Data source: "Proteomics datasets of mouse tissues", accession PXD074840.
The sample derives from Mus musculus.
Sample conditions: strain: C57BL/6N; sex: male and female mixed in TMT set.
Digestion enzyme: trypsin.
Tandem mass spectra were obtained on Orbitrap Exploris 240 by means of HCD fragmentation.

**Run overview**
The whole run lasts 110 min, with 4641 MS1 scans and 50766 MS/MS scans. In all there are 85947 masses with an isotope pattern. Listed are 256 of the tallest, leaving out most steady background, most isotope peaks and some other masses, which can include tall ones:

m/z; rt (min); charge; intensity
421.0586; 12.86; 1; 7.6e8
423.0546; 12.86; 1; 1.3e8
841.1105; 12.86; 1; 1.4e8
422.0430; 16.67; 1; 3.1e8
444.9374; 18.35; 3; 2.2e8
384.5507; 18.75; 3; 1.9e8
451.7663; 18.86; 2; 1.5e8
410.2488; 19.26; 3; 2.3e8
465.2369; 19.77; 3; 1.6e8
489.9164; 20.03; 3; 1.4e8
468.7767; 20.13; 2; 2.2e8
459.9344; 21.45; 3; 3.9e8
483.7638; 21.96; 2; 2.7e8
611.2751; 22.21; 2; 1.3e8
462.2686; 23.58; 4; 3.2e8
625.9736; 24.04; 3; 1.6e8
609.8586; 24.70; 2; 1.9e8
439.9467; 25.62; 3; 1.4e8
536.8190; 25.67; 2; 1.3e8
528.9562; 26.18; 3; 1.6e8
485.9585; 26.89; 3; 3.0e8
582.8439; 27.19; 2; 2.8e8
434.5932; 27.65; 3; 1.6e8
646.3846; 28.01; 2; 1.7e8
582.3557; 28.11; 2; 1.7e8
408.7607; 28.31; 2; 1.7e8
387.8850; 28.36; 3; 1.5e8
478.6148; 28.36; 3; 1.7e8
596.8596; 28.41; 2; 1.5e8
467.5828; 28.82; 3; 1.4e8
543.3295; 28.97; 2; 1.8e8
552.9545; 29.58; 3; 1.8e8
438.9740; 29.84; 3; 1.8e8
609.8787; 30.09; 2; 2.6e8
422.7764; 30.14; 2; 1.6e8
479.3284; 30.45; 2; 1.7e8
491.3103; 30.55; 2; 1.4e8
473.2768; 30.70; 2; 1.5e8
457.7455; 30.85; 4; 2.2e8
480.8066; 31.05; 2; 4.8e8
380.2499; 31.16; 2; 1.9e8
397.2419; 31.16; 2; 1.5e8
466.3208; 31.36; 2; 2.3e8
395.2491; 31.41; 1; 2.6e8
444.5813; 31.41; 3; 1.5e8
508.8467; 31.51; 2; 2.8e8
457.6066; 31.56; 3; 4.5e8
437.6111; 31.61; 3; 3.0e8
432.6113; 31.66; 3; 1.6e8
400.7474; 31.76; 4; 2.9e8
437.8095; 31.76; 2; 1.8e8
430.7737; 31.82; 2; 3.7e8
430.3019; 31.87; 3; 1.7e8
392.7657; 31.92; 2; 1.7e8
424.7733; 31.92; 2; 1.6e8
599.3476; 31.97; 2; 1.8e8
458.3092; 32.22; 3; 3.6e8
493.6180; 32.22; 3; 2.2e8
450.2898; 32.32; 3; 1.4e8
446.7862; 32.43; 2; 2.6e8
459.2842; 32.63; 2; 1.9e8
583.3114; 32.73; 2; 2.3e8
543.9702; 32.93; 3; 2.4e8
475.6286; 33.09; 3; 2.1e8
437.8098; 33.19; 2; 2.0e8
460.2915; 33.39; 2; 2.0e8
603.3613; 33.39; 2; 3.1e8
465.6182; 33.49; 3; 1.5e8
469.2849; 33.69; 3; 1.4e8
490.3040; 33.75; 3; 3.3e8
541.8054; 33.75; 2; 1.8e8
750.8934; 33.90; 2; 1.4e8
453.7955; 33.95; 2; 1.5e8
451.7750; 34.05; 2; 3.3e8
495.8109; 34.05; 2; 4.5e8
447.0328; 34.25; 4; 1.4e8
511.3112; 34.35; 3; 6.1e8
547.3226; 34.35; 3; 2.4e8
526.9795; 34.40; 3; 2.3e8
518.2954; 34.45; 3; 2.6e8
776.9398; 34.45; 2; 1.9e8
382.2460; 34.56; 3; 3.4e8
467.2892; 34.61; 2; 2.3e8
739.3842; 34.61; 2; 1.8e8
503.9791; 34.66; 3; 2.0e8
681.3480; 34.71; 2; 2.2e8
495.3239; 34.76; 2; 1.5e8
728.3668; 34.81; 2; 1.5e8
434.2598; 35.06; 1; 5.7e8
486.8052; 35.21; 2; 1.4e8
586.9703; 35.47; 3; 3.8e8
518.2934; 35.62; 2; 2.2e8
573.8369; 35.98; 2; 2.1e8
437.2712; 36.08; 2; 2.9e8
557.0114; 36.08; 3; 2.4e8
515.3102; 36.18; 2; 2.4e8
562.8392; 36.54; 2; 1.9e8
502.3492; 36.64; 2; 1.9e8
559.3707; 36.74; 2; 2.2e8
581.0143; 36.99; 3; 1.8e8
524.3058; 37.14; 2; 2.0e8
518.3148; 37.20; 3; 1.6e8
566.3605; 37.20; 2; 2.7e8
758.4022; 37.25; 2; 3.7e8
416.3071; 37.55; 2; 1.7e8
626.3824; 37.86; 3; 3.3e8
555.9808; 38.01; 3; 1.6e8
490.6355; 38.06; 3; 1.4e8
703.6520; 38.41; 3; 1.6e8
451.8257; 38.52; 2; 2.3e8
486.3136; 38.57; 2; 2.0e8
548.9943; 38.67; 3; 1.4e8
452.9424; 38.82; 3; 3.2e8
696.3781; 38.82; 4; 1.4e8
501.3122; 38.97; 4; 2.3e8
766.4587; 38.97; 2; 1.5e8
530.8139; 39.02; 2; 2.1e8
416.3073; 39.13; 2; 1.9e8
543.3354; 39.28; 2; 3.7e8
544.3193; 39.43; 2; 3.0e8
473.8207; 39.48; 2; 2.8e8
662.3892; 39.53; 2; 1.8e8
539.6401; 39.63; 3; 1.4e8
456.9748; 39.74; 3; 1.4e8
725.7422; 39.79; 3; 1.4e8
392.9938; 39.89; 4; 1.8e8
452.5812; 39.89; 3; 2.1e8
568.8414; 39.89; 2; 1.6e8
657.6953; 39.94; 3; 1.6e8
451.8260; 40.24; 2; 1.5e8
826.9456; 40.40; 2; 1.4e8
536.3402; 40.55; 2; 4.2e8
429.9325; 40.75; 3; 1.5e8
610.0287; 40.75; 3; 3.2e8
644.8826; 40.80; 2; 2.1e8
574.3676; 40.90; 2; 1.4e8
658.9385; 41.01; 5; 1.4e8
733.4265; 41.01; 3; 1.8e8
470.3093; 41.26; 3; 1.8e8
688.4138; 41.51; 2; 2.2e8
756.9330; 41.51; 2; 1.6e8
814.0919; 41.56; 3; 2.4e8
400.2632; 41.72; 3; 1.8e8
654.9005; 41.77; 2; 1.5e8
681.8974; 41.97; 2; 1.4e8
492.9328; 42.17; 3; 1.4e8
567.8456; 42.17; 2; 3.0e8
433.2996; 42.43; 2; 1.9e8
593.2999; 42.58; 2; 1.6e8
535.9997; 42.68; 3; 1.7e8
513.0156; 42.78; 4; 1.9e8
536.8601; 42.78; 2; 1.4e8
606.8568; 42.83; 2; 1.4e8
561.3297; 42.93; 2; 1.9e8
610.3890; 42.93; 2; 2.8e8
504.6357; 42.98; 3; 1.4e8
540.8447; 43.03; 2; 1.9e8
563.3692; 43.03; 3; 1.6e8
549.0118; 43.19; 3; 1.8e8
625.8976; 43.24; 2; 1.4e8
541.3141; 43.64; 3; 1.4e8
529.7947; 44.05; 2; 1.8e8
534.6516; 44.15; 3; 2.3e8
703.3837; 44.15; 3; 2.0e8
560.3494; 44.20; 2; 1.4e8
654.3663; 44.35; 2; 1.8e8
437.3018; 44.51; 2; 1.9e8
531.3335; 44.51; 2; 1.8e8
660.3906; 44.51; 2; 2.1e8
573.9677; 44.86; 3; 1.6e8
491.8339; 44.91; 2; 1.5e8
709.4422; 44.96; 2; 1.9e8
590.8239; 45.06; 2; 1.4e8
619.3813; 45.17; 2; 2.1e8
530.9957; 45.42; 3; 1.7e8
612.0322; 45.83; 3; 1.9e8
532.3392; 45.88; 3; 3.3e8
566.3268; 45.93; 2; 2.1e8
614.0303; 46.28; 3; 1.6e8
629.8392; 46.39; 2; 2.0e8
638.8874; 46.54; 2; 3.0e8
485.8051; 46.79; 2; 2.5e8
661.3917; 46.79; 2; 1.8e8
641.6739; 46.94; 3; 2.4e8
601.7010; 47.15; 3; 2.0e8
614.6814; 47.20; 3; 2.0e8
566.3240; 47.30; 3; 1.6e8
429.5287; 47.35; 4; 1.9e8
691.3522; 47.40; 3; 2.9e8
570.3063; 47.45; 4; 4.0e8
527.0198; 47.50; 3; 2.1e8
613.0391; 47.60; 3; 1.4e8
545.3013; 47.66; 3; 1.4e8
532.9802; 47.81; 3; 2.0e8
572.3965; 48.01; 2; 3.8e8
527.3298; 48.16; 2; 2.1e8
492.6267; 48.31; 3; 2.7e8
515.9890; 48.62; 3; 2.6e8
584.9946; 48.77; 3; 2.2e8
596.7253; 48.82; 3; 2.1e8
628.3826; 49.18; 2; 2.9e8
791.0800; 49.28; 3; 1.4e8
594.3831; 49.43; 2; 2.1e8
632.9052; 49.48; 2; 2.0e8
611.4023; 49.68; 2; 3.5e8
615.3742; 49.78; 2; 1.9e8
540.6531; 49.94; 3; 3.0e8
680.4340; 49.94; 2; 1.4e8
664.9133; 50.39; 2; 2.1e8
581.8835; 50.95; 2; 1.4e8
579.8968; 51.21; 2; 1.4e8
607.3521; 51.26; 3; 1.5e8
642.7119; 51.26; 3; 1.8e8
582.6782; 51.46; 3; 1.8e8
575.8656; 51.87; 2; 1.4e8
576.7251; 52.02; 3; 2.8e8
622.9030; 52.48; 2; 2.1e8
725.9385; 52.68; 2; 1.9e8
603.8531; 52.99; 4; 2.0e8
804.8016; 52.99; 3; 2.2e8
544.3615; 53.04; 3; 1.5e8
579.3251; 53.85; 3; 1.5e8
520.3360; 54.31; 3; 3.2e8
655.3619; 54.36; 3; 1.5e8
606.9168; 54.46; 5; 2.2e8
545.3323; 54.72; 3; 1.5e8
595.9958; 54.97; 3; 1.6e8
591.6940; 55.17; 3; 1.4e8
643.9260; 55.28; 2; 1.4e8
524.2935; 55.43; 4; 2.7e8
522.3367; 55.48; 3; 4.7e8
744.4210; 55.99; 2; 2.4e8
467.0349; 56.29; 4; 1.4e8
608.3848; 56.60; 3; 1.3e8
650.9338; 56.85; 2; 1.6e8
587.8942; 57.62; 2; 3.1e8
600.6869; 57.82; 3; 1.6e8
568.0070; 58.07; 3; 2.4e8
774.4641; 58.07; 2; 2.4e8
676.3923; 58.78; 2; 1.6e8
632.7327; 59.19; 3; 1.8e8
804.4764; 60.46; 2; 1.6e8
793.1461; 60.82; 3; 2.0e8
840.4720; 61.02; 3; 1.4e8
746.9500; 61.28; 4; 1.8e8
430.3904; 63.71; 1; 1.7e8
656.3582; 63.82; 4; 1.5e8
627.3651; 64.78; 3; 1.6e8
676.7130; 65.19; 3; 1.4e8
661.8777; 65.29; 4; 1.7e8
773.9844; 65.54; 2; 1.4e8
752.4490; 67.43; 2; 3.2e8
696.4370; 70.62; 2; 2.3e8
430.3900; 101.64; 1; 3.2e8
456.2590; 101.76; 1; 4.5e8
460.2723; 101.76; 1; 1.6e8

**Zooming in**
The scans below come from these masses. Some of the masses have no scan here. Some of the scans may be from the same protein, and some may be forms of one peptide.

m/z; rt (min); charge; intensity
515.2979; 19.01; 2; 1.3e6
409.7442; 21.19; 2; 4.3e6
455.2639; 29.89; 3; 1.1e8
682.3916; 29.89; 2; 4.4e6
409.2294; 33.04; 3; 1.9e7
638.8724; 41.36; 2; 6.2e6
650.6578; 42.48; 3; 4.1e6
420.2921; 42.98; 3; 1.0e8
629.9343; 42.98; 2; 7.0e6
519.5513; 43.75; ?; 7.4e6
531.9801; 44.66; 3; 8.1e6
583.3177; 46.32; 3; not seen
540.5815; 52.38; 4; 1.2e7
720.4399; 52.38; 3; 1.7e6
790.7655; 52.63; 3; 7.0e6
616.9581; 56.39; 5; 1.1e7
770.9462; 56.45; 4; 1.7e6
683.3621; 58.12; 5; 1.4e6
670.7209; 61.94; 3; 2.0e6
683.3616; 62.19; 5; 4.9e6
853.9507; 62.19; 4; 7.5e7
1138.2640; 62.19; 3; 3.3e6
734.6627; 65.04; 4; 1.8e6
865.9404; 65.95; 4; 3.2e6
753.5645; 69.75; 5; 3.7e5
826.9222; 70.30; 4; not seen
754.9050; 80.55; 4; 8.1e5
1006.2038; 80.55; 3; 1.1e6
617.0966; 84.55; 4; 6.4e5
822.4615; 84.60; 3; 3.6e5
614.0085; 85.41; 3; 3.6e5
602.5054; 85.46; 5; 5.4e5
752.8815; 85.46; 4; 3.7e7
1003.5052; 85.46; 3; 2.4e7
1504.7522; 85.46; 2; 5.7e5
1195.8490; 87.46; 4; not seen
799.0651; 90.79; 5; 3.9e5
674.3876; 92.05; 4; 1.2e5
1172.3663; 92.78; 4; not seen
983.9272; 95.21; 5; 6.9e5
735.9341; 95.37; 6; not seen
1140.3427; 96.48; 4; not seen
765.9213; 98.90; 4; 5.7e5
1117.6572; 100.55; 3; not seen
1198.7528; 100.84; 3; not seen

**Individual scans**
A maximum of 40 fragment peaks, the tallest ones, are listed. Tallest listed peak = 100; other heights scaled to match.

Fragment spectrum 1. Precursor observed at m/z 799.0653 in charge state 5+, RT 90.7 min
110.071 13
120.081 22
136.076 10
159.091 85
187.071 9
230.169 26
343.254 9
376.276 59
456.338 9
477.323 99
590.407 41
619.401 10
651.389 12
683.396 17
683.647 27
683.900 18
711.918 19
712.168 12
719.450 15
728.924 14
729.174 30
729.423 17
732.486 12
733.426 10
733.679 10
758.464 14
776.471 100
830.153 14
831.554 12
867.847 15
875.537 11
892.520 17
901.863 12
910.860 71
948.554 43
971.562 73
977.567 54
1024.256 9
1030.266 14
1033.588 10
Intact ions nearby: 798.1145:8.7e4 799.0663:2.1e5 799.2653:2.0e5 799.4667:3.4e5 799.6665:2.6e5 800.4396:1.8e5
Peak assignments:
y1 376.28
y2 477.32
y3 590.41
y4 719.45
y5 776.47
y6 875.54
b1 343.25
b2 456.34
b3 619.40
b4 732.49
b5 831.55
b11^2 892.52
b15^3 830.15
b16^3 867.85
b17^3 910.86
b18^3 948.55
b19^3 977.57
y5-H2O 758.46
internal-GE 187.07
imm. H 110.07
imm. F 120.08
imm. Y 136.08
imm. W 159.09
tag ion 230.17
Proposed peptide: (tmt)-IIYIVHDEVK(tmt)DK(tmt)AFELELSWVGELTK(tmt)
ID confidence: 99%
Could also be: none in contention
From: Proteasome subunit alpha type-3 (Psma3, O70435)

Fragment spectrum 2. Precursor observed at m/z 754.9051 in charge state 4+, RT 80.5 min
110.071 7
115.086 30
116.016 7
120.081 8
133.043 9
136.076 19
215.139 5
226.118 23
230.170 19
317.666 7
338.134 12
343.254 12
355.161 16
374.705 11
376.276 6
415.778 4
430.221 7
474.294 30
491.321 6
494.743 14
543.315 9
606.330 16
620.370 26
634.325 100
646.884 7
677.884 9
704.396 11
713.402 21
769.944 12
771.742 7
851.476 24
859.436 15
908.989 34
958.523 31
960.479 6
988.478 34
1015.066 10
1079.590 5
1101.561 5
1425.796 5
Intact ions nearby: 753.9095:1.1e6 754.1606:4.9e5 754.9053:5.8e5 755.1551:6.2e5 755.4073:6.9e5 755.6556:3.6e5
Peak assignments:
y6^2 620.37
y7^2 677.88
y8 1425.80
y8^2 713.40
y9^2 769.94
y10^2 851.48
y11^2 908.99
y11^3 606.33
y12^2 958.52
y13^2 1015.07
y14^2 1079.59
b1 343.25
b2 474.29
b3 634.33
b5 859.44
b6 988.48
b7 1101.56
y8-H2O^2 704.40
a6 960.48
internal-PQ 226.12
internal-PQE 355.16
imm. C(cam) 133.04
imm. Y 136.08
tag ion 230.17
Proposed peptide: (tmt)-LMC(cam)PQEIVDYIADK(tmt)K(tmt)DVYE
ID confidence: 99%
Could also be: none in contention
From: Acyl carrier protein, mitochondrial (Ndufab1, Q9CR21)

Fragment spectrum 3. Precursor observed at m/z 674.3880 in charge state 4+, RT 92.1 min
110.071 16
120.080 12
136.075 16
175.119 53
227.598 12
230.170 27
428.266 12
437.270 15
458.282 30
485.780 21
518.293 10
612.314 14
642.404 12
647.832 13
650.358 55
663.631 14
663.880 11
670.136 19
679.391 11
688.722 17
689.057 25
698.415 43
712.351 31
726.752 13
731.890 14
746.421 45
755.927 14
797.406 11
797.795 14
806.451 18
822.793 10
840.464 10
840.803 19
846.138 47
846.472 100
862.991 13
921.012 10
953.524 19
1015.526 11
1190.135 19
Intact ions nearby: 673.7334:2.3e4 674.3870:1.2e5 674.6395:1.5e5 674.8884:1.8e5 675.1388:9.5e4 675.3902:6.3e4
Peak assignments:
y1 175.12
y4 518.29
y9^2 698.42
y10^2 755.93
y11^2 806.45
y12^2 862.99
y17^3 746.42
b2 458.28
b4 642.40
b6^2 428.27
b7^2 485.78
b10^2 650.36
b11^2 731.89
b14^3 688.72
b17^3 797.80
b18^3 840.80
b7-NH3 953.52
prec-NH3^4 670.14
imm. Y 136.08
tag ion 230.17
b14^3 13C 689.06
Proposed peptide: (tmt)-LDLAGRDLTDYLMK(tmt)ILTER
ID confidence: 99%
Could also be: none in contention
From: Actin, cytoplasmic 2 (Actg1, P63260) (or a close relative)

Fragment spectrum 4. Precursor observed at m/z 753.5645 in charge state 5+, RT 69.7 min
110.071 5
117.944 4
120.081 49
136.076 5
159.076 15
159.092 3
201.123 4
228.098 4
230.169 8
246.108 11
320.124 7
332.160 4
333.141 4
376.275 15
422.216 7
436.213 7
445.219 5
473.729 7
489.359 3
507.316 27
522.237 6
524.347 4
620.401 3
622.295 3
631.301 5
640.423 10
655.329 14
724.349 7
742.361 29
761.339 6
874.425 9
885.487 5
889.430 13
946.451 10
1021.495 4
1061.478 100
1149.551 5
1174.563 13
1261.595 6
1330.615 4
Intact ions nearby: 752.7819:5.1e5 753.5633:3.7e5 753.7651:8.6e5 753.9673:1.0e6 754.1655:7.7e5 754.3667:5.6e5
Peak assignments:
y1 376.28
y2 507.32
y3 620.40
y17^3 724.35
b6 761.34
b7 874.43
b8 1021.50
b9 1149.55
a3 436.21
internal-PSF 332.16
imm. H 110.07
imm. F 120.08
tag ion 230.17
Proposed peptide: FRC(cam)PEALFQPSFLGMESC(cam)GIHETTFNSIMK(tmt)
ID confidence: 90%
Could also be: none in contention
From: Actin, cytoplasmic 2 (Actg1, P63260) (or a close relative)

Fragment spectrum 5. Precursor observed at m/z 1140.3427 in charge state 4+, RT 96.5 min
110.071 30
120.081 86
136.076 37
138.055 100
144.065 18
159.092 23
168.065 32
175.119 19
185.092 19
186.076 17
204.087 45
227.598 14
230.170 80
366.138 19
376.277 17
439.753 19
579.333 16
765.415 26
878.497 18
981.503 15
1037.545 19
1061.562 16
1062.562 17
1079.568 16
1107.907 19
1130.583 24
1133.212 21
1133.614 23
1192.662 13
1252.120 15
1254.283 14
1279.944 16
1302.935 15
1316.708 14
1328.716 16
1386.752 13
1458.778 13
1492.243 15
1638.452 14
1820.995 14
Peak assignments:
y1 175.12
y9 981.50
y16^2 1037.55
y17^2 1130.58
b3 579.33
b4 765.42
b5 878.50
b8 1079.57
b9 1192.66
b8-H2O 1061.56
imm. H 110.07
imm. F 120.08
imm. Y 136.08
imm. W 159.09
tag ion 230.17
b8-H2O 13C 1062.56
Proposed peptide: (tmt)-YSVWIGGSILASLSTFQQMWISK(tmt)QEYDESGPSIVHR
ID confidence: 90%
Could also be: none in contention
From: Actin, cytoplasmic 2 (Actg1, P63260) (or a close relative)

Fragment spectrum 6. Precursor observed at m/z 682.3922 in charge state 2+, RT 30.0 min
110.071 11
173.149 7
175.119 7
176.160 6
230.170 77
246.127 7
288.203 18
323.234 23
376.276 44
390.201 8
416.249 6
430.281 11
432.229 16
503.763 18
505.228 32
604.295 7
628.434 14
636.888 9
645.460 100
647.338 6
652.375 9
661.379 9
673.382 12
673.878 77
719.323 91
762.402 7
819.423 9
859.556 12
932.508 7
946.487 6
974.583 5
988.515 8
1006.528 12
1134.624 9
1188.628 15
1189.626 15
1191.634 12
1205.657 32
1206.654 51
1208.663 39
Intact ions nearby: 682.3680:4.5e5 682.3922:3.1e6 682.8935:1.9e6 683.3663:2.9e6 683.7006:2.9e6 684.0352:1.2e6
Peak assignments:
y1 376.28
y3 645.46
y5 859.56
y5^2 430.28
y6 974.58
b1 390.20
b2 505.23
b3 604.30
b4 719.32
b6 988.52
y3-NH3 628.43
prec-H2O^2 673.38
prec-NH3^2 673.88
tag ion 230.17
Proposed peptide: (tmt)-C(cam)DVDIRK(tmt)
ID confidence: 99%
Could also be: none in contention
From: Actin, cytoplasmic 2 (Actg1, P63260) (or a close relative)

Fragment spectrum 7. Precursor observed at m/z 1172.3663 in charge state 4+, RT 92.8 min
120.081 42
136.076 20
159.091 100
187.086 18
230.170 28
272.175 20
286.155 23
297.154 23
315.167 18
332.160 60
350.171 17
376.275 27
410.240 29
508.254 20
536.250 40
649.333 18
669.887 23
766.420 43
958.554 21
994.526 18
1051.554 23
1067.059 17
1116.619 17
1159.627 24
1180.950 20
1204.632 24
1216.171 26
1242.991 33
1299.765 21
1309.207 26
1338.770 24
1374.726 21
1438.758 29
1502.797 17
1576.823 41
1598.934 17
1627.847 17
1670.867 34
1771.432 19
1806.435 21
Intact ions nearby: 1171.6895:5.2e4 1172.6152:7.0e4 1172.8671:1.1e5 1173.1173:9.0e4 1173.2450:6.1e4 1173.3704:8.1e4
Peak assignments:
y1 376.28
y10 1338.77
y10^2 669.89
y16^2 1159.63
y17^2 1216.17
y18^2 1309.21
y19^2 1374.73
y20^2 1438.76
y21^2 1502.80
b3 350.17
b4 536.25
b5 649.33
b3-H2O 332.16
a4 508.25
internal-VW 286.16
internal-IGGS 315.17
imm. F 120.08
imm. Y 136.08
imm. W 159.09
tag ion 230.17
Proposed peptide: YSVWIGGSILASLSTFQQMWISK(tmt)QEYDESGPSIVHRK(tmt)
ID confidence: 90%
Could also be: none in contention
From: Actin, cytoplasmic 2 (Actg1, P63260) (or a close relative)

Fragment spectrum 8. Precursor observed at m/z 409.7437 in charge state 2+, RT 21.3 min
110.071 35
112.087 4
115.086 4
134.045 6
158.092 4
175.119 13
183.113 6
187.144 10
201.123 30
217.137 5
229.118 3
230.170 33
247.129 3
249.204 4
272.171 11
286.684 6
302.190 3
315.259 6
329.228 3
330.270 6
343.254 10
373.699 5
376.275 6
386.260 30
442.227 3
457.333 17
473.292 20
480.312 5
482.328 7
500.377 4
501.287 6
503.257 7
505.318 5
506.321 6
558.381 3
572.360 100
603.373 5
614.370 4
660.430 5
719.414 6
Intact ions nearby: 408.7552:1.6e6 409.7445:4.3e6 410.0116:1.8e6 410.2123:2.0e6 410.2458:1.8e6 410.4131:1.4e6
Peak assignments: nothing assigned
Proposed peptide: not identified

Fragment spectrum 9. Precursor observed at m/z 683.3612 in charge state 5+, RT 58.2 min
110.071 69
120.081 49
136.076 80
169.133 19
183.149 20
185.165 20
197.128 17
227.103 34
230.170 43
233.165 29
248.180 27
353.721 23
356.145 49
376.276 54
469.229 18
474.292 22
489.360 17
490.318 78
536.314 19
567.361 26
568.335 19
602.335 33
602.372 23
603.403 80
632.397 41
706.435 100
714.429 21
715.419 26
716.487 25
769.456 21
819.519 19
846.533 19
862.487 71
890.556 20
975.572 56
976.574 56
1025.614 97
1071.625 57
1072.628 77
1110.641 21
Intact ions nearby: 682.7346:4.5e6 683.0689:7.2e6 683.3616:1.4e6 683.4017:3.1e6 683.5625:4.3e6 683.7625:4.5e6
Peak assignments:
y6 706.44
y6^2 353.72
y7 819.52
y8 890.56
y10 1110.64
b4 602.37
imm. H 110.07
imm. Y 136.08
tag ion 230.17
Proposed peptide: (tmt)-TTGIVMDSGDGVTHTVPIYEGYALPHAILR
ID confidence: 60%
Could also be: anything else, probability 40%
From: Actin, cytoplasmic 2 (Actg1, P63260) (or a close relative), if the peptide is right

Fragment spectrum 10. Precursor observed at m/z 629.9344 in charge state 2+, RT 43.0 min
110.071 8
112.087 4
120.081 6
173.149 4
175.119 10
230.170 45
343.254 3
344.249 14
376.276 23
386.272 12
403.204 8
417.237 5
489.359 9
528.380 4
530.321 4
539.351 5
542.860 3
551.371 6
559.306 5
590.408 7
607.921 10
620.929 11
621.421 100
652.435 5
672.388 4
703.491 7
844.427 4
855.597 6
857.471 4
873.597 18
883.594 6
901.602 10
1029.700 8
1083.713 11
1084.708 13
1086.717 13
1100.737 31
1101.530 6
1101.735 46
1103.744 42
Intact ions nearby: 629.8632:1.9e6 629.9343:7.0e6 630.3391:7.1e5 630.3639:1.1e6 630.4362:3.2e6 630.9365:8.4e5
Peak assignments:
y1 376.28
y2 489.36
y3 590.41
y4 703.49
y6 873.60
b1 386.27
b6 883.59
b3-NH3 539.35
b4-NH3 652.44
a3 528.38
a6 855.60
prec-H2O^2 620.93
prec-NH3^2 621.42
imm. R-NH3 112.09
tag ion 230.17
Proposed peptide: (tmt)-RGILTLK(tmt)
ID confidence: 99%
Could also be: none in contention
From: Actin, cytoplasmic 2 (Actg1, P63260) (or a close relative)

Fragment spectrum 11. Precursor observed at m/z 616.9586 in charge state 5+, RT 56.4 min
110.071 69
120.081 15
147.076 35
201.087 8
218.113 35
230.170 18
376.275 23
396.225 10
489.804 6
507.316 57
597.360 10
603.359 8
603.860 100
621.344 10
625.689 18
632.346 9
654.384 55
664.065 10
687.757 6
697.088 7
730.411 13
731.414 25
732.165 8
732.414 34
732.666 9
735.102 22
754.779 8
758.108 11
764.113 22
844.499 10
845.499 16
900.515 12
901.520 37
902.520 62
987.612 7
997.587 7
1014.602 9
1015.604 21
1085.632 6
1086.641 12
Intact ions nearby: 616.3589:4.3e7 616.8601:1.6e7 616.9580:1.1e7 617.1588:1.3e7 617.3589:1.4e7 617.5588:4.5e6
Peak assignments:
y1 376.28
y2 507.32
y3 654.38
y4^2 396.23
y12^3 625.69
b3 621.34
b4^2 489.80
b6^2 603.86
b9^3 597.36
b11^3 664.07
b12^3 697.09
b13^3 735.10
b14^3 764.11
imm. H 110.07
imm. F 120.08
tag ion 230.17
Proposed peptide: (tmt)-LYDK(tmt)IDPEK(tmt)LSVNSHFMK(tmt)
ID confidence: 99%
Could also be: none in contention
From: Acyl carrier protein, mitochondrial (Ndufab1, Q9CR21)

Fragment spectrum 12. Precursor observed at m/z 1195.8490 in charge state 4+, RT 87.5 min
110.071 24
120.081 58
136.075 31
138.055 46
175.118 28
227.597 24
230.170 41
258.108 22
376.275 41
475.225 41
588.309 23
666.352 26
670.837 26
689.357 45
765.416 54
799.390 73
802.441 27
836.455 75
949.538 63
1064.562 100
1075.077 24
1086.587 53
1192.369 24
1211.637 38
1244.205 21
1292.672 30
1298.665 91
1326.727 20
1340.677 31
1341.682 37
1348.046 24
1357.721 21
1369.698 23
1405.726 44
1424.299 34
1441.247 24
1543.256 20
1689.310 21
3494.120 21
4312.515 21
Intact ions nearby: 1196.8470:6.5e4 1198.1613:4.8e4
Peak assignments:
y1 175.12
y4 475.23
y5 588.31
y6 689.36
y7 802.44
y10 1086.59
y12 1298.67
y23^2 1369.70
b3 666.35
b4 765.42
b5 836.46
b6 949.54
b7 1064.56
b8 1211.64
b9 1340.68
internal-EQ 258.11
imm. F 120.08
imm. Y 136.08
tag ion 230.17
b9 13C 1341.68
Proposed peptide: (tmt)-LC(cam)YVALDFEQEMATAASSSSLEK(tmt)SYELPDGQVITIGNER
ID confidence: 90%
Could also be: none in contention
From: Actin, cytoplasmic 2 (Actg1, P63260) (or a close relative)

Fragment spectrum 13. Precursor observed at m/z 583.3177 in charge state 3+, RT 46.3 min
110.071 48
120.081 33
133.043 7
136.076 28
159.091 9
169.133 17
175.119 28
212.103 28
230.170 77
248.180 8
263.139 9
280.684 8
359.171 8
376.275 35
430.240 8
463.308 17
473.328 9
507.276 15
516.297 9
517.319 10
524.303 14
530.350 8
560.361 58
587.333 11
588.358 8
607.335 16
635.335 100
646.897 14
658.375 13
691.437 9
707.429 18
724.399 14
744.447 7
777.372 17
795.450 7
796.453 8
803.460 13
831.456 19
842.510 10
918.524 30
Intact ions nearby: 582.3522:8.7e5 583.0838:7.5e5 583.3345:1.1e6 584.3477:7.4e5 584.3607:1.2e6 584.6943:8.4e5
Peak assignments:
y1 175.12
y7 777.37
b3 517.32
b5 744.45
tag ion 230.17
Proposed peptide: (tmt)-TVSLNNLSADEVTR
ID confidence: 90%
Could also be: none in contention
From: NADH dehydrogenase [ubiquinone] 1 alpha subcomplex subunit 2 (Ndufa2, Q9CQ75)

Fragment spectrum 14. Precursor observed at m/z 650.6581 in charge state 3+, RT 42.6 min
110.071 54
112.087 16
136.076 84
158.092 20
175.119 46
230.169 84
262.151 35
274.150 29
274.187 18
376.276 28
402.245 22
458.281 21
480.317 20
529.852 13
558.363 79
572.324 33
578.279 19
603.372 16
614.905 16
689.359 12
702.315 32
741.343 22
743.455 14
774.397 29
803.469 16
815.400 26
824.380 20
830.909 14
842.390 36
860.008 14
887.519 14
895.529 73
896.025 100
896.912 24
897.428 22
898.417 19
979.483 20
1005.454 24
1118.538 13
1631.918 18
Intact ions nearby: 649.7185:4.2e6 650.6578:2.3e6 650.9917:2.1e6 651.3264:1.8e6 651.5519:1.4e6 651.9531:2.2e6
Peak assignments:
y1 175.12
y2 262.15
y4^2 274.15
b3 578.28
b4 741.34
b5 842.39
b6 1005.45
b7 1118.54
y1-NH3 158.09
y6-NH3 702.32
y7-NH3 815.40
b5-H2O 824.38
imm. R-NH3 112.09
imm. Y 136.08
tag ion 230.17
Proposed peptide: (tmt)-SC(cam)TYTYLLGDRESR
ID confidence: 99%
Could also be: none in contention
From: Persulfide dioxygenase ETHE1, mitochondrial (Ethe1, Q9DCM0)

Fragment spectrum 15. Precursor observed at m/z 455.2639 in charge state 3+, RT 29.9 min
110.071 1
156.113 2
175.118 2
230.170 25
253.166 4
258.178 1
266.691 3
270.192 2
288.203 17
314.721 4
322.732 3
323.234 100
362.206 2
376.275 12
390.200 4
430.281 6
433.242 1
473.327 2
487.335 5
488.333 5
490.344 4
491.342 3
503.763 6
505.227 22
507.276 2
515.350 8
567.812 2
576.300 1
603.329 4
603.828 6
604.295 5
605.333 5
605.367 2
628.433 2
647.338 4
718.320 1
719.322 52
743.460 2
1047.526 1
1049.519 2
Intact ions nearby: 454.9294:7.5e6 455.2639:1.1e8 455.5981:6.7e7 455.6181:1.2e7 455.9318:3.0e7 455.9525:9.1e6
The same neutral mass as scan 6, at another charge and at about the same time. Shared peaks include that scan's b1, b2, b3, b4, y1 and y5^2.
Peak assignments:
y1 376.28
y2^2 266.69
y3^2 323.23
y5^2 430.28
b1 390.20
b2 505.23
b3 604.30
b4 719.32
y2-NH3 515.35
y2-NH3^2 258.18
y3-NH3 628.43
y3-NH3^2 314.72
y4-NH3 743.46
a1 362.21
a3 576.30
internal-IR 270.19
tag ion 230.17
Proposed peptide: (tmt)-C(cam)DVDIRK(tmt)
ID confidence: 99%
Could also be: none in contention
From: Actin, cytoplasmic 2 (Actg1, P63260) (or a close relative)

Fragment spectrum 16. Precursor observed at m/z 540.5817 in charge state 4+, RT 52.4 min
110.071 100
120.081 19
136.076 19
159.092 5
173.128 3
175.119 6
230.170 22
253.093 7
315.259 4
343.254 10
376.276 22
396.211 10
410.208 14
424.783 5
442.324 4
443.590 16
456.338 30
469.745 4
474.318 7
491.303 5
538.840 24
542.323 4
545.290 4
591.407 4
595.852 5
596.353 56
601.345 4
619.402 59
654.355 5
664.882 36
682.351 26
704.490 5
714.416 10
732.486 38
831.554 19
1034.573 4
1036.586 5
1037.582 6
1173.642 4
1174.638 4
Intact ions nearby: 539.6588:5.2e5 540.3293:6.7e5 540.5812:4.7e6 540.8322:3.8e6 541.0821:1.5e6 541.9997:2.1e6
Relative to scan 1, this peptide measures about 1831.99 Da lighter. Shared peaks include scan 1's b1, b2, b3, b4, b5 and y1.
Peak assignments:
y1 376.28
y2 491.30
y3^2 424.78
y4^2 474.32
y5^2 538.84
y6^2 596.35
y7^2 664.88
y7^3 443.59
y8^2 714.42
b1 343.25
b2 456.34
b3 619.40
b4 732.49
b5 831.55
b7^2 542.32
a1 315.26
a3 591.41
a4 704.49
internal-HD 253.09
imm. H 110.07
imm. Y 136.08
tag ion 230.17
Proposed peptide: (tmt)-IIYIVHDEVK(tmt)DK(tmt)
ID confidence: 99%
Could also be: none in contention
From: Proteasome subunit alpha type-3 (Psma3, O70435)

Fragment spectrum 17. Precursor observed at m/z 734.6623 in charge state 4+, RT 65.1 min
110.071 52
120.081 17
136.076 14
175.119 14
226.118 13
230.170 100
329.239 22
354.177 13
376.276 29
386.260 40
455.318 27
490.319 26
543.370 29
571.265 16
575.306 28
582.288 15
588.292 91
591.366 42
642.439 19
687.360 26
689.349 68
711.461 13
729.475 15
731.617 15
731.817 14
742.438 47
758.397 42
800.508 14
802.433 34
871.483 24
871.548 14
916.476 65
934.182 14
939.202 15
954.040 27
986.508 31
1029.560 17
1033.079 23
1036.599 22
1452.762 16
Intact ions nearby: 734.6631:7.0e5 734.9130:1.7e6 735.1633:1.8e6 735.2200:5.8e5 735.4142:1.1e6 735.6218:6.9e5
Peak assignments:
y1 175.12
y5 588.29
y6 687.36
y7 758.40
y8 871.48
y9 986.51
y13 1452.76
y15^2 954.04
b1 329.24
b3 575.31
b4 689.35
b5 802.43
b6 916.48
b7 1029.56
b9^2 742.44
b14^2 1033.08
y5-NH3 571.27
internal-PQ 226.12
internal-PQQ 354.18
internal-PK(tmt) 455.32
internal-PQQID 582.29
tag ion 230.17
Proposed peptide: (tmt)-VMDNLNLPK(tmt)PQQIDIAVPANMR
ID confidence: 99%
Could also be: none in contention
From: Persulfide dioxygenase ETHE1, mitochondrial (Ethe1, Q9DCM0)
Probably mixed in: (tmt)-VTLVSAAPEK(tmt)LIC(cam)EMK(tmt)VEEQHTNK(tmt) (5+), giving y1 376.28, y2 490.32, b3 543.37, y3 591.37, b4 642.44, b5 729.48, b6 800.51, b7 871.55

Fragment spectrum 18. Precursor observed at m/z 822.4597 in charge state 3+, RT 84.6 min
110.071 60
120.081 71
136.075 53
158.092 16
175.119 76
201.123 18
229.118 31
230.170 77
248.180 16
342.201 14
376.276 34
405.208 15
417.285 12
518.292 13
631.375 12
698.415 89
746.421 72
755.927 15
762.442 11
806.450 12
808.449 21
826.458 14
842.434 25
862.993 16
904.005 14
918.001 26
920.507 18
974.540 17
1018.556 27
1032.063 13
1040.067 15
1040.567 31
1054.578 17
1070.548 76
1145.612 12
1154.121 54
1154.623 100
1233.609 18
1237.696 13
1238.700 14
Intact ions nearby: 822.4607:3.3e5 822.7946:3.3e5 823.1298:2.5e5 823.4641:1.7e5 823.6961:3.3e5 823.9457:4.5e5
Relative to scan 3, the neutral mass is about 229.17 Da lighter. Recurring here: scan 3's y1, y4, y9^2, y10^2, y11^2, y12^2 and y17^3. Moved by the same mass: scan 3's b2 to 229.12.
Peak assignments:
y1 175.12
y3 405.21
y4 518.29
y5 631.38
y9^2 698.42
y10^2 755.93
y11^2 806.45
y12^2 862.99
y13^2 920.51
y17^3 746.42
b2 229.12
b3 342.20
b10 1070.55
b11 1233.61
b14^2 918.00
b15^2 974.54
y1-NH3 158.09
y15-NH3^2 1018.56
a2 201.12
imm. Y 136.08
tag ion 230.17
Proposed peptide: LDLAGRDLTDYLMK(tmt)ILTER
ID confidence: 99%
Could also be: none in contention
From: Actin, cytoplasmic 2 (Actg1, P63260) (or a close relative)

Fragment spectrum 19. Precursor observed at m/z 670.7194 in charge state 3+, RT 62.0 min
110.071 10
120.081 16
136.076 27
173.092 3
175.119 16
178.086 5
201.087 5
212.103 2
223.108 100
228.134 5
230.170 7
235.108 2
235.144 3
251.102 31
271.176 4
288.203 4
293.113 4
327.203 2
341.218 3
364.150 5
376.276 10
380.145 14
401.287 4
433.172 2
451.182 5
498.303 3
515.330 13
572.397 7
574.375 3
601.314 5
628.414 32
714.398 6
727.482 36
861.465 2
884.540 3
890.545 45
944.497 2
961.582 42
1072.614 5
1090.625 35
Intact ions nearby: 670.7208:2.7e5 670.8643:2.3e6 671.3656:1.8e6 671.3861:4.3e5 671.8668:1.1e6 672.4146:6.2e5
Peak assignments: nothing assigned
Proposed peptide: no reliable match

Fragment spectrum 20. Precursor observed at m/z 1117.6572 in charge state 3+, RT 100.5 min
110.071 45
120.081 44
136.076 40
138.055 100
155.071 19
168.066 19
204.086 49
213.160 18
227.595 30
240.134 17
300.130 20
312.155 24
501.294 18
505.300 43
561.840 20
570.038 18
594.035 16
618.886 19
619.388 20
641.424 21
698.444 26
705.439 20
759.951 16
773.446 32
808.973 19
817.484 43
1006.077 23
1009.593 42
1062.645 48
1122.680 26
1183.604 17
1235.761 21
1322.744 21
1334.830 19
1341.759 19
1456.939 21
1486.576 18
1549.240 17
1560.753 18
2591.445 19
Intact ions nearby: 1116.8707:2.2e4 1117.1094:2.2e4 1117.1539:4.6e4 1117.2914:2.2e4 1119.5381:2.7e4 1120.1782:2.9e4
Peak assignments:
y4 705.44
y7 1062.65
b5 641.42
b6 698.44
b9 1009.59
b10 1122.68
b11 1235.76
b12 1334.83
internal-NNA 300.13
internal-PVD 312.16
imm. F 120.08
Proposed peptide: (tmt)-ALGGIGPVDLLVNNAALVIMQPFLEVTK(tmt)
ID confidence: 90%
Could also be: none in contention
From: Carbonyl reductase [NADPH] 2 (Cbr2, P08074)

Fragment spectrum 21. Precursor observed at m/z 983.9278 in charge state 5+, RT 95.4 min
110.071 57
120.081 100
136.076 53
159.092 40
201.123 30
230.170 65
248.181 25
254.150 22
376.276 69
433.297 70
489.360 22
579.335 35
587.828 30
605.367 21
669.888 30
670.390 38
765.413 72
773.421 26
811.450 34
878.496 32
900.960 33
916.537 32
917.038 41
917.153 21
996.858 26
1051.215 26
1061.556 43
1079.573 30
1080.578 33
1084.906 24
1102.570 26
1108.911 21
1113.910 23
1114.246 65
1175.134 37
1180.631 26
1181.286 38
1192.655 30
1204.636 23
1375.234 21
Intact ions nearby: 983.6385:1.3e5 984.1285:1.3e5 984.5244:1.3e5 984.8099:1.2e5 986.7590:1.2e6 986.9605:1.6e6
Against scan 7, this peptide measures about 229.17 Da heavier. Recurring here: scan 7's y1 and y10^2. Shifted by that mass: that scan's b3 to 579.34, b4 to 765.41, b5 to 878.50.
Peak assignments:
y1 376.28
y9^2 605.37
y10^2 669.89
y16^3 773.42
y22^3 1051.22
y23^3 1084.91
y24^3 1113.91
b3 579.34
b4 765.41
b5 878.50
b8 1079.57
b9 1192.66
b8-H2O 1061.56
internal-SI 201.12
imm. H 110.07
imm. F 120.08
imm. Y 136.08
imm. W 159.09
tag ion 230.17
y10^2 13C 670.39
b8 13C 1080.58
y24^3 13C 1114.25
Proposed peptide: (tmt)-YSVWIGGSILASLSTFQQMWISK(tmt)QEYDESGPSIVHRK(tmt)
ID confidence: 90%
Could also be: none in contention
From: Actin, cytoplasmic 2 (Actg1, P63260) (or a close relative)

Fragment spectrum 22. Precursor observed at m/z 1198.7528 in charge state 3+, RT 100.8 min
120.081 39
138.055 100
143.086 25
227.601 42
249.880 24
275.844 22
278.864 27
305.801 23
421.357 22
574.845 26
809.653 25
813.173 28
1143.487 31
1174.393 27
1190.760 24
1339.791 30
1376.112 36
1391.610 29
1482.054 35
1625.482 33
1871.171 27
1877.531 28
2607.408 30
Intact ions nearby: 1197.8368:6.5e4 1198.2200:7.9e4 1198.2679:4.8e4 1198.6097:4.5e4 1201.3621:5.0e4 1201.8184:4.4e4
Peak assignments: nothing assigned
Proposed peptide: no confident match

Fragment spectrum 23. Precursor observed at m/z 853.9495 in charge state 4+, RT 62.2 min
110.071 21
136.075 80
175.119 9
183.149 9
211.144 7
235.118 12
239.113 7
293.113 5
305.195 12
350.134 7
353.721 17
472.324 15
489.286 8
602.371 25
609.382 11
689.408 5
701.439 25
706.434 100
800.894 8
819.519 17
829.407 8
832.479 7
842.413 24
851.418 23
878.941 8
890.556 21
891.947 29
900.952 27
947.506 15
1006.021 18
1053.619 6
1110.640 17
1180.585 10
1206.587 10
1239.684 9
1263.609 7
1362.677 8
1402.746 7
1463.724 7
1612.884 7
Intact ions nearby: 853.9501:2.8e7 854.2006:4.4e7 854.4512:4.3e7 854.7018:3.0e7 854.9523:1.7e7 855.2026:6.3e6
Peak assignments:
y1 175.12
y4 472.32
y5 609.38
y5^2 305.20
y6 706.43
y6^2 353.72
y7 819.52
y8 890.56
y9 1053.62
y10 1110.64
y11 1239.68
y12 1402.75
y14 1612.88
b3 489.29
b4 602.37
b5 701.44
b6 832.48
b7 947.51
b10 1206.59
b11 1263.61
b12 1362.68
b13 1463.72
b14^2 800.89
b15^2 851.42
b16^2 900.95
b18^2 1006.02
b21^2 1180.59
y6-NH3 689.41
b15-H2O^2 842.41
b16-H2O^2 891.95
internal-PI-CO 183.15
internal-PI 211.14
internal-PH 235.12
internal-TH 239.11
internal-YE 293.11
internal-YEG 350.13
imm. H 110.07
imm. Y 136.08
Proposed peptide: (tmt)-TTGIVMDSGDGVTHTVPIYEGYALPHAILR
ID confidence: 99%
Could also be: none in contention
From: Actin, cytoplasmic 2 (Actg1, P63260) (or a close relative)

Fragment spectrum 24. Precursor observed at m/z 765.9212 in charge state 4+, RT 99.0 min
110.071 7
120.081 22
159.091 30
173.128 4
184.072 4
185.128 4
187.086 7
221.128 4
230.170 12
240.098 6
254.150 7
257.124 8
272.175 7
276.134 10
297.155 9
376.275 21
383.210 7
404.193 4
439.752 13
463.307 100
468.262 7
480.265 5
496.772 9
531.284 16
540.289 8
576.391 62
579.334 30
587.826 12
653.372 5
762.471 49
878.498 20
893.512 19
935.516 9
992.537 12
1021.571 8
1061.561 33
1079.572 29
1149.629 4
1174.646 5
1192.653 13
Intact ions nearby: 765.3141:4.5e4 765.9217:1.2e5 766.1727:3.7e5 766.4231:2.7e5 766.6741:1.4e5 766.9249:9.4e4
Compared with scan 5, the neutral mass is about 1497.69 Da lighter. Recurring here: scan 5's b3, b5, b8 and b9.
Peak assignments:
y1 376.28
y2 463.31
y3 576.39
y4 762.47
y5 893.51
y6 1021.57
y7 1149.63
b2 480.27
b3 579.33
b5 878.50
b6 935.52
b7 992.54
b8 1079.57
b9 1192.65
b8-H2O 1061.56
b9-H2O 1174.65
internal-LA 185.13
internal-QQ 257.12
internal-FQ 276.13
internal-FQQ 404.19
imm. F 120.08
imm. W 159.09
tag ion 230.17
Proposed peptide: (tmt)-YSVWIGGSILASLSTFQQMWISK(tmt)
ID confidence: 99%
Could also be: none in contention
From: Actin, cytoplasmic 2 (Actg1, P63260) (or a close relative)

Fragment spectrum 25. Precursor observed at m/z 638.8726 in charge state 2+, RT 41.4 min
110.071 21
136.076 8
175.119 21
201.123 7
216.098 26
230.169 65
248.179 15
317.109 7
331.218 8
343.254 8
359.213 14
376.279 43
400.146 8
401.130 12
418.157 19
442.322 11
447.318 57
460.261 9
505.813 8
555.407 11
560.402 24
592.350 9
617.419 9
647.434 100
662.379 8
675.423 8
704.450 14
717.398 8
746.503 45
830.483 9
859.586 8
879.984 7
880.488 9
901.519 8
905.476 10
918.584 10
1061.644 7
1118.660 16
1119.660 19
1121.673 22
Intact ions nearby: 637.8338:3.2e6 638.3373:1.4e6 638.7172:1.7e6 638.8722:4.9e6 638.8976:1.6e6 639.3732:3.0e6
Peak assignments:
y1 376.28
y2 447.32
y3 560.40
y4 647.43
y5 746.50
y6 859.59
y8 1061.64
b2 216.10
b4 418.16
b4-H2O 400.15
b4-NH3 401.13
internal-SL 201.12
internal-NSD 317.11
Proposed peptide: TNSDLVSLAK(tmt)
ID confidence: 90%
Could also be: none in contention
From: Carbonyl reductase [NADPH] 2 (Cbr2, P08074)

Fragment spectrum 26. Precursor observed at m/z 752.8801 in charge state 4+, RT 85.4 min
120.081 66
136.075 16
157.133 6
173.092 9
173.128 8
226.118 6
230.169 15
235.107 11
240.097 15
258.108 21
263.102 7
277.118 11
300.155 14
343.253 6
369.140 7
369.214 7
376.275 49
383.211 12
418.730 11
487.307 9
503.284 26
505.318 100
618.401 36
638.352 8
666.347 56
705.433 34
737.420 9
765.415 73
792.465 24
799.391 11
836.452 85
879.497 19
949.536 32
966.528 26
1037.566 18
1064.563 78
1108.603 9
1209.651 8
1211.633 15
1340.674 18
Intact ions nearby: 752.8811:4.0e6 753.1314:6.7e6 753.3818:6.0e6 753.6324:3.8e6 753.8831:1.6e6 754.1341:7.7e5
Against scan 12, the neutral mass is about 1771.88 Da lighter. Shared peaks include that scan's b3, b4, b5, b6, b7, b8 and b9.
Peak assignments:
y1 376.28
y2 505.32
y3 618.40
y4 705.43
y5 792.47
y6 879.50
y7 966.53
y8 1037.57
y9 1108.60
y10 1209.65
b1 343.25
b2 503.28
b3 666.35
b4 765.42
b5 836.45
b6 949.54
b7 1064.56
b8 1211.63
b9 1340.67
y2-H2O 487.31
a3 638.35
a4 737.42
internal-AT 173.09
internal-DF-CO 235.11
internal-EQ-H2O 240.10
internal-EQ 258.11
internal-DF 263.10
internal-FE 277.12
internal-ALD 300.16
imm. F 120.08
imm. Y 136.08
tag ion 230.17
Proposed peptide: (tmt)-LC(cam)YVALDFEQEMATAASSSSLEK(tmt)
ID confidence: 99%
Could also be: none in contention
From: Actin, cytoplasmic 2 (Actg1, P63260) (or a close relative)

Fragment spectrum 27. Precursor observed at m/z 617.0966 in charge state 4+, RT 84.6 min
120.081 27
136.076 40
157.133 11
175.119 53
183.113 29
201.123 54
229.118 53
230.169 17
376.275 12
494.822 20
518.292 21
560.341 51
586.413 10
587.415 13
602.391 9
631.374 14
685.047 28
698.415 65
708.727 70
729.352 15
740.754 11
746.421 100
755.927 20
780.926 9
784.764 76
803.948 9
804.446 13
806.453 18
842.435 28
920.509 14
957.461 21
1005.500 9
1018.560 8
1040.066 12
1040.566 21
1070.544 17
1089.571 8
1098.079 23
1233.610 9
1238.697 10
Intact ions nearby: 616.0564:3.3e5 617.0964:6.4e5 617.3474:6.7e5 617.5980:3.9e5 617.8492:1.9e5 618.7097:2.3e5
The same neutral mass as scan 18, in a different charge state and at about the same time. The peaks in common include scan 18's y1, y4, y5, y9^2, y10^2, y11^2, y13^2 and y17^3.
Peak assignments:
y1 175.12
y4 518.29
y5 631.37
y6^2 494.82
y7^2 560.34
y9^2 698.42
y10^2 755.93
y11^2 806.45
y13^2 920.51
y15^3 685.05
y16^3 708.73
y17^3 746.42
y18^3 784.76
b2 229.12
b10 1070.54
b11 1233.61
y15-NH3^2 1018.56
a2 201.12
internal-LMK(tmt) 602.39
imm. Y 136.08
tag ion 230.17
Proposed peptide: LDLAGRDLTDYLMK(tmt)ILTER
ID confidence: 99%
Could also be: none in contention
From: Actin, cytoplasmic 2 (Actg1, P63260) (or a close relative)

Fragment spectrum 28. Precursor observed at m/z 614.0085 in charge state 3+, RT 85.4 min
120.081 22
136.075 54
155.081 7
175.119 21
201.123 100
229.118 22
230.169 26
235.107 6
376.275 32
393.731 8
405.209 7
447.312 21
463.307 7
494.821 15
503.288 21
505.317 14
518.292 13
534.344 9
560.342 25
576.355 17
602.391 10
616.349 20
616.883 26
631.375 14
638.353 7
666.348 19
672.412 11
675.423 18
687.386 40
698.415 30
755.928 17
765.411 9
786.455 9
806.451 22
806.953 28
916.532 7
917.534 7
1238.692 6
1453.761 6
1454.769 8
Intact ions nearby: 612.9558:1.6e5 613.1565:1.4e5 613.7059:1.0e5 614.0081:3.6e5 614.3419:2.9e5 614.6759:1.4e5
Against scan 18, this peptide measures about 625.35 Da lighter. The peaks in common include that scan's y1, y3, y4, y5, y9^2, y10^2 and y11^2.
Peak assignments:
y1 175.12
y3 405.21
y4 518.29
y5 631.38
y6^2 494.82
y7^2 560.34
y8^2 616.88
y9^2 698.42
y10^2 755.93
y11^2 806.45
b2 229.12
a2 201.12
internal-LMK(tmt) 602.39
imm. Y 136.08
tag ion 230.17
y11^2 13C 806.95
Proposed peptide: DLTDYLMK(tmt)ILTER
ID confidence: 99%
Could also be: none in contention
From: Actin, cytoplasmic 2 (Actg1, P63260) (or a close relative)

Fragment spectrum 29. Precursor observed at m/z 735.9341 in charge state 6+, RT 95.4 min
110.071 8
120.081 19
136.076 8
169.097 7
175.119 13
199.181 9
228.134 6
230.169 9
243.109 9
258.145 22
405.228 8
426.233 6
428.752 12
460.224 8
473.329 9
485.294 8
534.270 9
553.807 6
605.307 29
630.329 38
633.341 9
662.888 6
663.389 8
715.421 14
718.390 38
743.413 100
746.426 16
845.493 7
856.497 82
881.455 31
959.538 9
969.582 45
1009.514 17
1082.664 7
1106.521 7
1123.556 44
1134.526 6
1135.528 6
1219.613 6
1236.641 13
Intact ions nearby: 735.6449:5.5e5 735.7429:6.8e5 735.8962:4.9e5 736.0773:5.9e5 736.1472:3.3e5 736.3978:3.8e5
Peak assignments:
y2 473.33
imm. H 110.07
imm. F 120.08
tag ion 230.17
Proposed peptide: (tmt)-IPEPALIFRDEIDLLALHQAGQLTLILVDHHILPK(tmt)
ID confidence: 55%
Could also be: (tmt)-K(tmt)PAGLEWVQPAANITVAARRQLLELLM(ox)AGVLQIPLR, probability 10%; anything else, probability 35%
The fragments do not clearly separate these candidates.
From: Exopolyphosphatase PRUNE1 (Prune1, Q8BIW1), if the peptide is right
Probably mixed in: (tmt)-DDIGIILINQYIAEMVR (3+), giving y1 175.12, y3 405.23, b2 460.22, y4 534.27, y5 605.31, b4 630.33, y6 718.39, b5 743.41, b6 856.50, y7 881.46, b7 969.58, y8 1009.51, b8 1082.66, y9 1123.56, y10 1236.64

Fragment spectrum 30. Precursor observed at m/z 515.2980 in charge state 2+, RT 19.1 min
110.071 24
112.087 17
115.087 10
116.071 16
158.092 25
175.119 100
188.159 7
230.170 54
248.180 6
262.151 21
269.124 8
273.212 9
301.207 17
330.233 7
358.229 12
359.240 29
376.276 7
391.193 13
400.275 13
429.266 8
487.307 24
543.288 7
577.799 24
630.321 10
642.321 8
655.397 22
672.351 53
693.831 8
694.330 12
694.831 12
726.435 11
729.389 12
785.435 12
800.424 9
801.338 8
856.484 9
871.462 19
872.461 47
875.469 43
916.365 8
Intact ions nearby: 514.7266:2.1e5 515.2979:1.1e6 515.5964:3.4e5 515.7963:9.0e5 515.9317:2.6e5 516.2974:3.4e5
Peak assignments:
y1 175.12
y3 391.19
y7 729.39
b1 301.21
b3 429.27
b6 726.44
y1-NH3 158.09
a1 273.21
imm. R-NH3 112.09
tag ion 230.17
Proposed peptide: (tmt)-AAGPISER
ID confidence: 80%
Could also be: (tmt)-APLSQER, probability 15%
The fragments do not clearly separate these candidates.
From: Splicing factor 3B subunit 4 (Sf3b4, Q8QZY9), if the peptide is right

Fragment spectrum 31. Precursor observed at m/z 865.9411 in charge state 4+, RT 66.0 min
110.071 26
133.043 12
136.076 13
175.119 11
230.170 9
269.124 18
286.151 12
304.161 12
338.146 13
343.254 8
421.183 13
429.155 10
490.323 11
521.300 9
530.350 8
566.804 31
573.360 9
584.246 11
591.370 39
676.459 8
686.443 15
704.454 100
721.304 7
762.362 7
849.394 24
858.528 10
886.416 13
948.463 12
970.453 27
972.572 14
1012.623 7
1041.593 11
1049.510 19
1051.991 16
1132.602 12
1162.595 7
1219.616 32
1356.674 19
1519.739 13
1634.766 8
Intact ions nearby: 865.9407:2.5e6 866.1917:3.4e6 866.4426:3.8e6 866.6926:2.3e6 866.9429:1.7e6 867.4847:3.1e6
Peak assignments:
y1 175.12
y2 304.16
y6 762.36
y7 849.39
y8 948.46
y9 1049.51
y10 1162.60
y11 1219.62
y12 1356.67
y13 1519.74
y14 1634.77
y15^2 886.42
y17^2 970.45
y18^2 1051.99
b1 343.25
b2 490.32
b3 591.37
b4 704.45
b6 858.53
b7 972.57
b8 1132.60
y2-H2O 286.15
b3-H2O 573.36
b4-H2O 686.44
a4 676.46
internal-PGN 269.12
internal-PAHD 421.18
internal-PGNC(cam) 429.16
internal-PAHDY 584.25
internal-PAHDYH 721.30
imm. H 110.07
imm. C(cam) 133.04
imm. Y 136.08
tag ion 230.17
Proposed peptide: (tmt)-IFTLPGNC(cam)LIYPAHDYHGLTVSTVEEER
ID confidence: 99%
Could also be: none in contention
From: Persulfide dioxygenase ETHE1, mitochondrial (Ethe1, Q9DCM0)

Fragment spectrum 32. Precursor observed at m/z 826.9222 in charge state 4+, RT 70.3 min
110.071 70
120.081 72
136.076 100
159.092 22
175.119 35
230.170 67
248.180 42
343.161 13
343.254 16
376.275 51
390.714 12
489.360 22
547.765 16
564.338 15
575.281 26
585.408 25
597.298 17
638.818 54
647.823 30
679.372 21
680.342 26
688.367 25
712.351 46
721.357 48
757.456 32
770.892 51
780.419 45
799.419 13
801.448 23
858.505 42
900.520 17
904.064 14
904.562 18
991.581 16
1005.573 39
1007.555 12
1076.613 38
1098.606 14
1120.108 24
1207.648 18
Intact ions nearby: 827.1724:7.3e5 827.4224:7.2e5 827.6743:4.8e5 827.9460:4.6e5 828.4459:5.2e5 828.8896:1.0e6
Peak assignments:
y1 175.12
y5 585.41
y7 757.46
y8 858.51
y9 1005.57
y10 1076.61
y11 1207.65
b5 679.37
b6 780.42
b6^2 390.71
b9^2 547.77
b10^2 597.30
b11^2 647.82
b12^2 721.36
b13^2 770.89
b11-H2O^2 638.82
b12-H2O^2 712.35
internal-LND 343.16
imm. H 110.07
imm. F 120.08
tag ion 230.17
Proposed peptide: (tmt)-ASPGHTPGC(cam)VTFVLNDQSMAFTGDALLIR
ID confidence: 99%
Could also be: none in contention
From: Persulfide dioxygenase ETHE1, mitochondrial (Ethe1, Q9DCM0)

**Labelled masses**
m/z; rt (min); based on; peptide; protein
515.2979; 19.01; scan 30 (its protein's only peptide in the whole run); (tmt)-AAGPISER (uncertain); Sf3b4, if the peptide is right (rests on one peptide)
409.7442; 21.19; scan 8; unassigned; -
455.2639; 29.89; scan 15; (tmt)-C(cam)DVDIRK(tmt); Actg1 (or a close relative)
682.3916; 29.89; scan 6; (tmt)-C(cam)DVDIRK(tmt); Actg1 (or a close relative)
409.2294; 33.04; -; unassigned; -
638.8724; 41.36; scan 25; TNSDLVSLAK(tmt); Cbr2
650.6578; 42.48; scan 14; (tmt)-SC(cam)TYTYLLGDRESR; Ethe1
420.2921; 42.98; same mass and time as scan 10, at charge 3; (tmt)-RGILTLK(tmt); Actg1 (or a close relative)
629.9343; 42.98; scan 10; (tmt)-RGILTLK(tmt); Actg1 (or a close relative)
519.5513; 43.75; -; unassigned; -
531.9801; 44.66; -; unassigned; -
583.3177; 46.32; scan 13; (tmt)-TVSLNNLSADEVTR; Ndufa2
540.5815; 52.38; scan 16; (tmt)-IIYIVHDEVK(tmt)DK(tmt); Psma3
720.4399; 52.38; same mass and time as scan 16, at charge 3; (tmt)-IIYIVHDEVK(tmt)DK(tmt); Psma3
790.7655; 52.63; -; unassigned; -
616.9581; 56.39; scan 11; (tmt)-LYDK(tmt)IDPEK(tmt)LSVNSHFMK(tmt); Ndufab1
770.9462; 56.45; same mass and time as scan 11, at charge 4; (tmt)-LYDK(tmt)IDPEK(tmt)LSVNSHFMK(tmt); Ndufab1
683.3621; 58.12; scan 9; (tmt)-TTGIVMDSGDGVTHTVPIYEGYALPHAILR (uncertain); Actg1 (or a close relative), if the peptide is right
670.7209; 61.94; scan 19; unassigned; -
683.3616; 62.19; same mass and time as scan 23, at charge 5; (tmt)-TTGIVMDSGDGVTHTVPIYEGYALPHAILR; Actg1 (or a close relative)
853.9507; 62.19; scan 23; (tmt)-TTGIVMDSGDGVTHTVPIYEGYALPHAILR; Actg1 (or a close relative)
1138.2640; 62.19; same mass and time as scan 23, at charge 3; (tmt)-TTGIVMDSGDGVTHTVPIYEGYALPHAILR; Actg1 (or a close relative)
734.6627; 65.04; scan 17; (tmt)-VMDNLNLPK(tmt)PQQIDIAVPANMR; Ethe1
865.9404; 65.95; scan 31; (tmt)-IFTLPGNC(cam)LIYPAHDYHGLTVSTVEEER; Ethe1
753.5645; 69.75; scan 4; FRC(cam)PEALFQPSFLGMESC(cam)GIHETTFNSIMK(tmt); Actg1 (or a close relative)
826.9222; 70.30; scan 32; (tmt)-ASPGHTPGC(cam)VTFVLNDQSMAFTGDALLIR; Ethe1
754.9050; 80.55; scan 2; (tmt)-LMC(cam)PQEIVDYIADK(tmt)K(tmt)DVYE; Ndufab1
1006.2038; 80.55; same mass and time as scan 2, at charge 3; (tmt)-LMC(cam)PQEIVDYIADK(tmt)K(tmt)DVYE; Ndufab1
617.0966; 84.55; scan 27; LDLAGRDLTDYLMK(tmt)ILTER; Actg1 (or a close relative)
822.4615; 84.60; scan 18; LDLAGRDLTDYLMK(tmt)ILTER; Actg1 (or a close relative)
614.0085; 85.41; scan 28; DLTDYLMK(tmt)ILTER; Actg1 (or a close relative)
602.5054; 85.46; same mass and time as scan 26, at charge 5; (tmt)-LC(cam)YVALDFEQEMATAASSSSLEK(tmt); Actg1 (or a close relative)
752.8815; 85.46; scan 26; (tmt)-LC(cam)YVALDFEQEMATAASSSSLEK(tmt); Actg1 (or a close relative)
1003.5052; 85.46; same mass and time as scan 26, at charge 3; (tmt)-LC(cam)YVALDFEQEMATAASSSSLEK(tmt); Actg1 (or a close relative)
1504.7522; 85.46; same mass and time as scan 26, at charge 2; (tmt)-LC(cam)YVALDFEQEMATAASSSSLEK(tmt); Actg1 (or a close relative)
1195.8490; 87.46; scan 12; (tmt)-LC(cam)YVALDFEQEMATAASSSSLEK(tmt)SYELPDGQVITIGNER; Actg1 (or a close relative)
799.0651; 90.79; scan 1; (tmt)-IIYIVHDEVK(tmt)DK(tmt)AFELELSWVGELTK(tmt); Psma3
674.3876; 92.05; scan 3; (tmt)-LDLAGRDLTDYLMK(tmt)ILTER; Actg1 (or a close relative)
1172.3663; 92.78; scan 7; YSVWIGGSILASLSTFQQMWISK(tmt)QEYDESGPSIVHRK(tmt); Actg1 (or a close relative)
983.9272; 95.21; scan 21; (tmt)-YSVWIGGSILASLSTFQQMWISK(tmt)QEYDESGPSIVHRK(tmt); Actg1 (or a close relative)
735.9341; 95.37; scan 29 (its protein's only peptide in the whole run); (tmt)-IPEPALIFRDEIDLLALHQAGQLTLILVDHHILPK(tmt) (uncertain); Prune1, if the peptide is right (rests on one peptide)
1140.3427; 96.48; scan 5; (tmt)-YSVWIGGSILASLSTFQQMWISK(tmt)QEYDESGPSIVHR; Actg1 (or a close relative)
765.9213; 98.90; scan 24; (tmt)-YSVWIGGSILASLSTFQQMWISK(tmt); Actg1 (or a close relative)
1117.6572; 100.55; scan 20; (tmt)-ALGGIGPVDLLVNNAALVIMQPFLEVTK(tmt); Cbr2
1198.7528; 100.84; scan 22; unassigned; -

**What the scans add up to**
- Scans 1 and 16: 2 peptides of Proteasome subunit alpha type-3 (Psma3, O70435). These scans cover residues 197-222 of its 255 residues.
- Scans 2 and 11: 2 peptides of Acyl carrier protein, mitochondrial (Ndufab1, Q9CR21). These scans cover residues 89-106 and 138-156 of its 156 residues.
- Scans 3, 4, 5, 6, 7, 10, 12, 15, 18, 21, 23, 24, 26, 27 and 28: 11 peptides of Actin, cytoplasmic 2 (Actg1, P63260). These scans cover residues 62-68, 148-196, 216-291 and 337-373 of its 375 residues. Each could also come from a close relative. Scan 9 may belong here too.
- Scans 14, 17, 31 and 32: 4 peptides of Persulfide dioxygenase ETHE1, mitochondrial (Ethe1, Q9DCM0). These scans cover residues 33-46, 131-159, 182-209 and 225-246 of its 254 residues.
- Scans 20 and 25: 2 peptides of Carbonyl reductase [NADPH] 2 (Cbr2, P08074). These scans cover residues 40-49 and 70-97 of its 244 residues.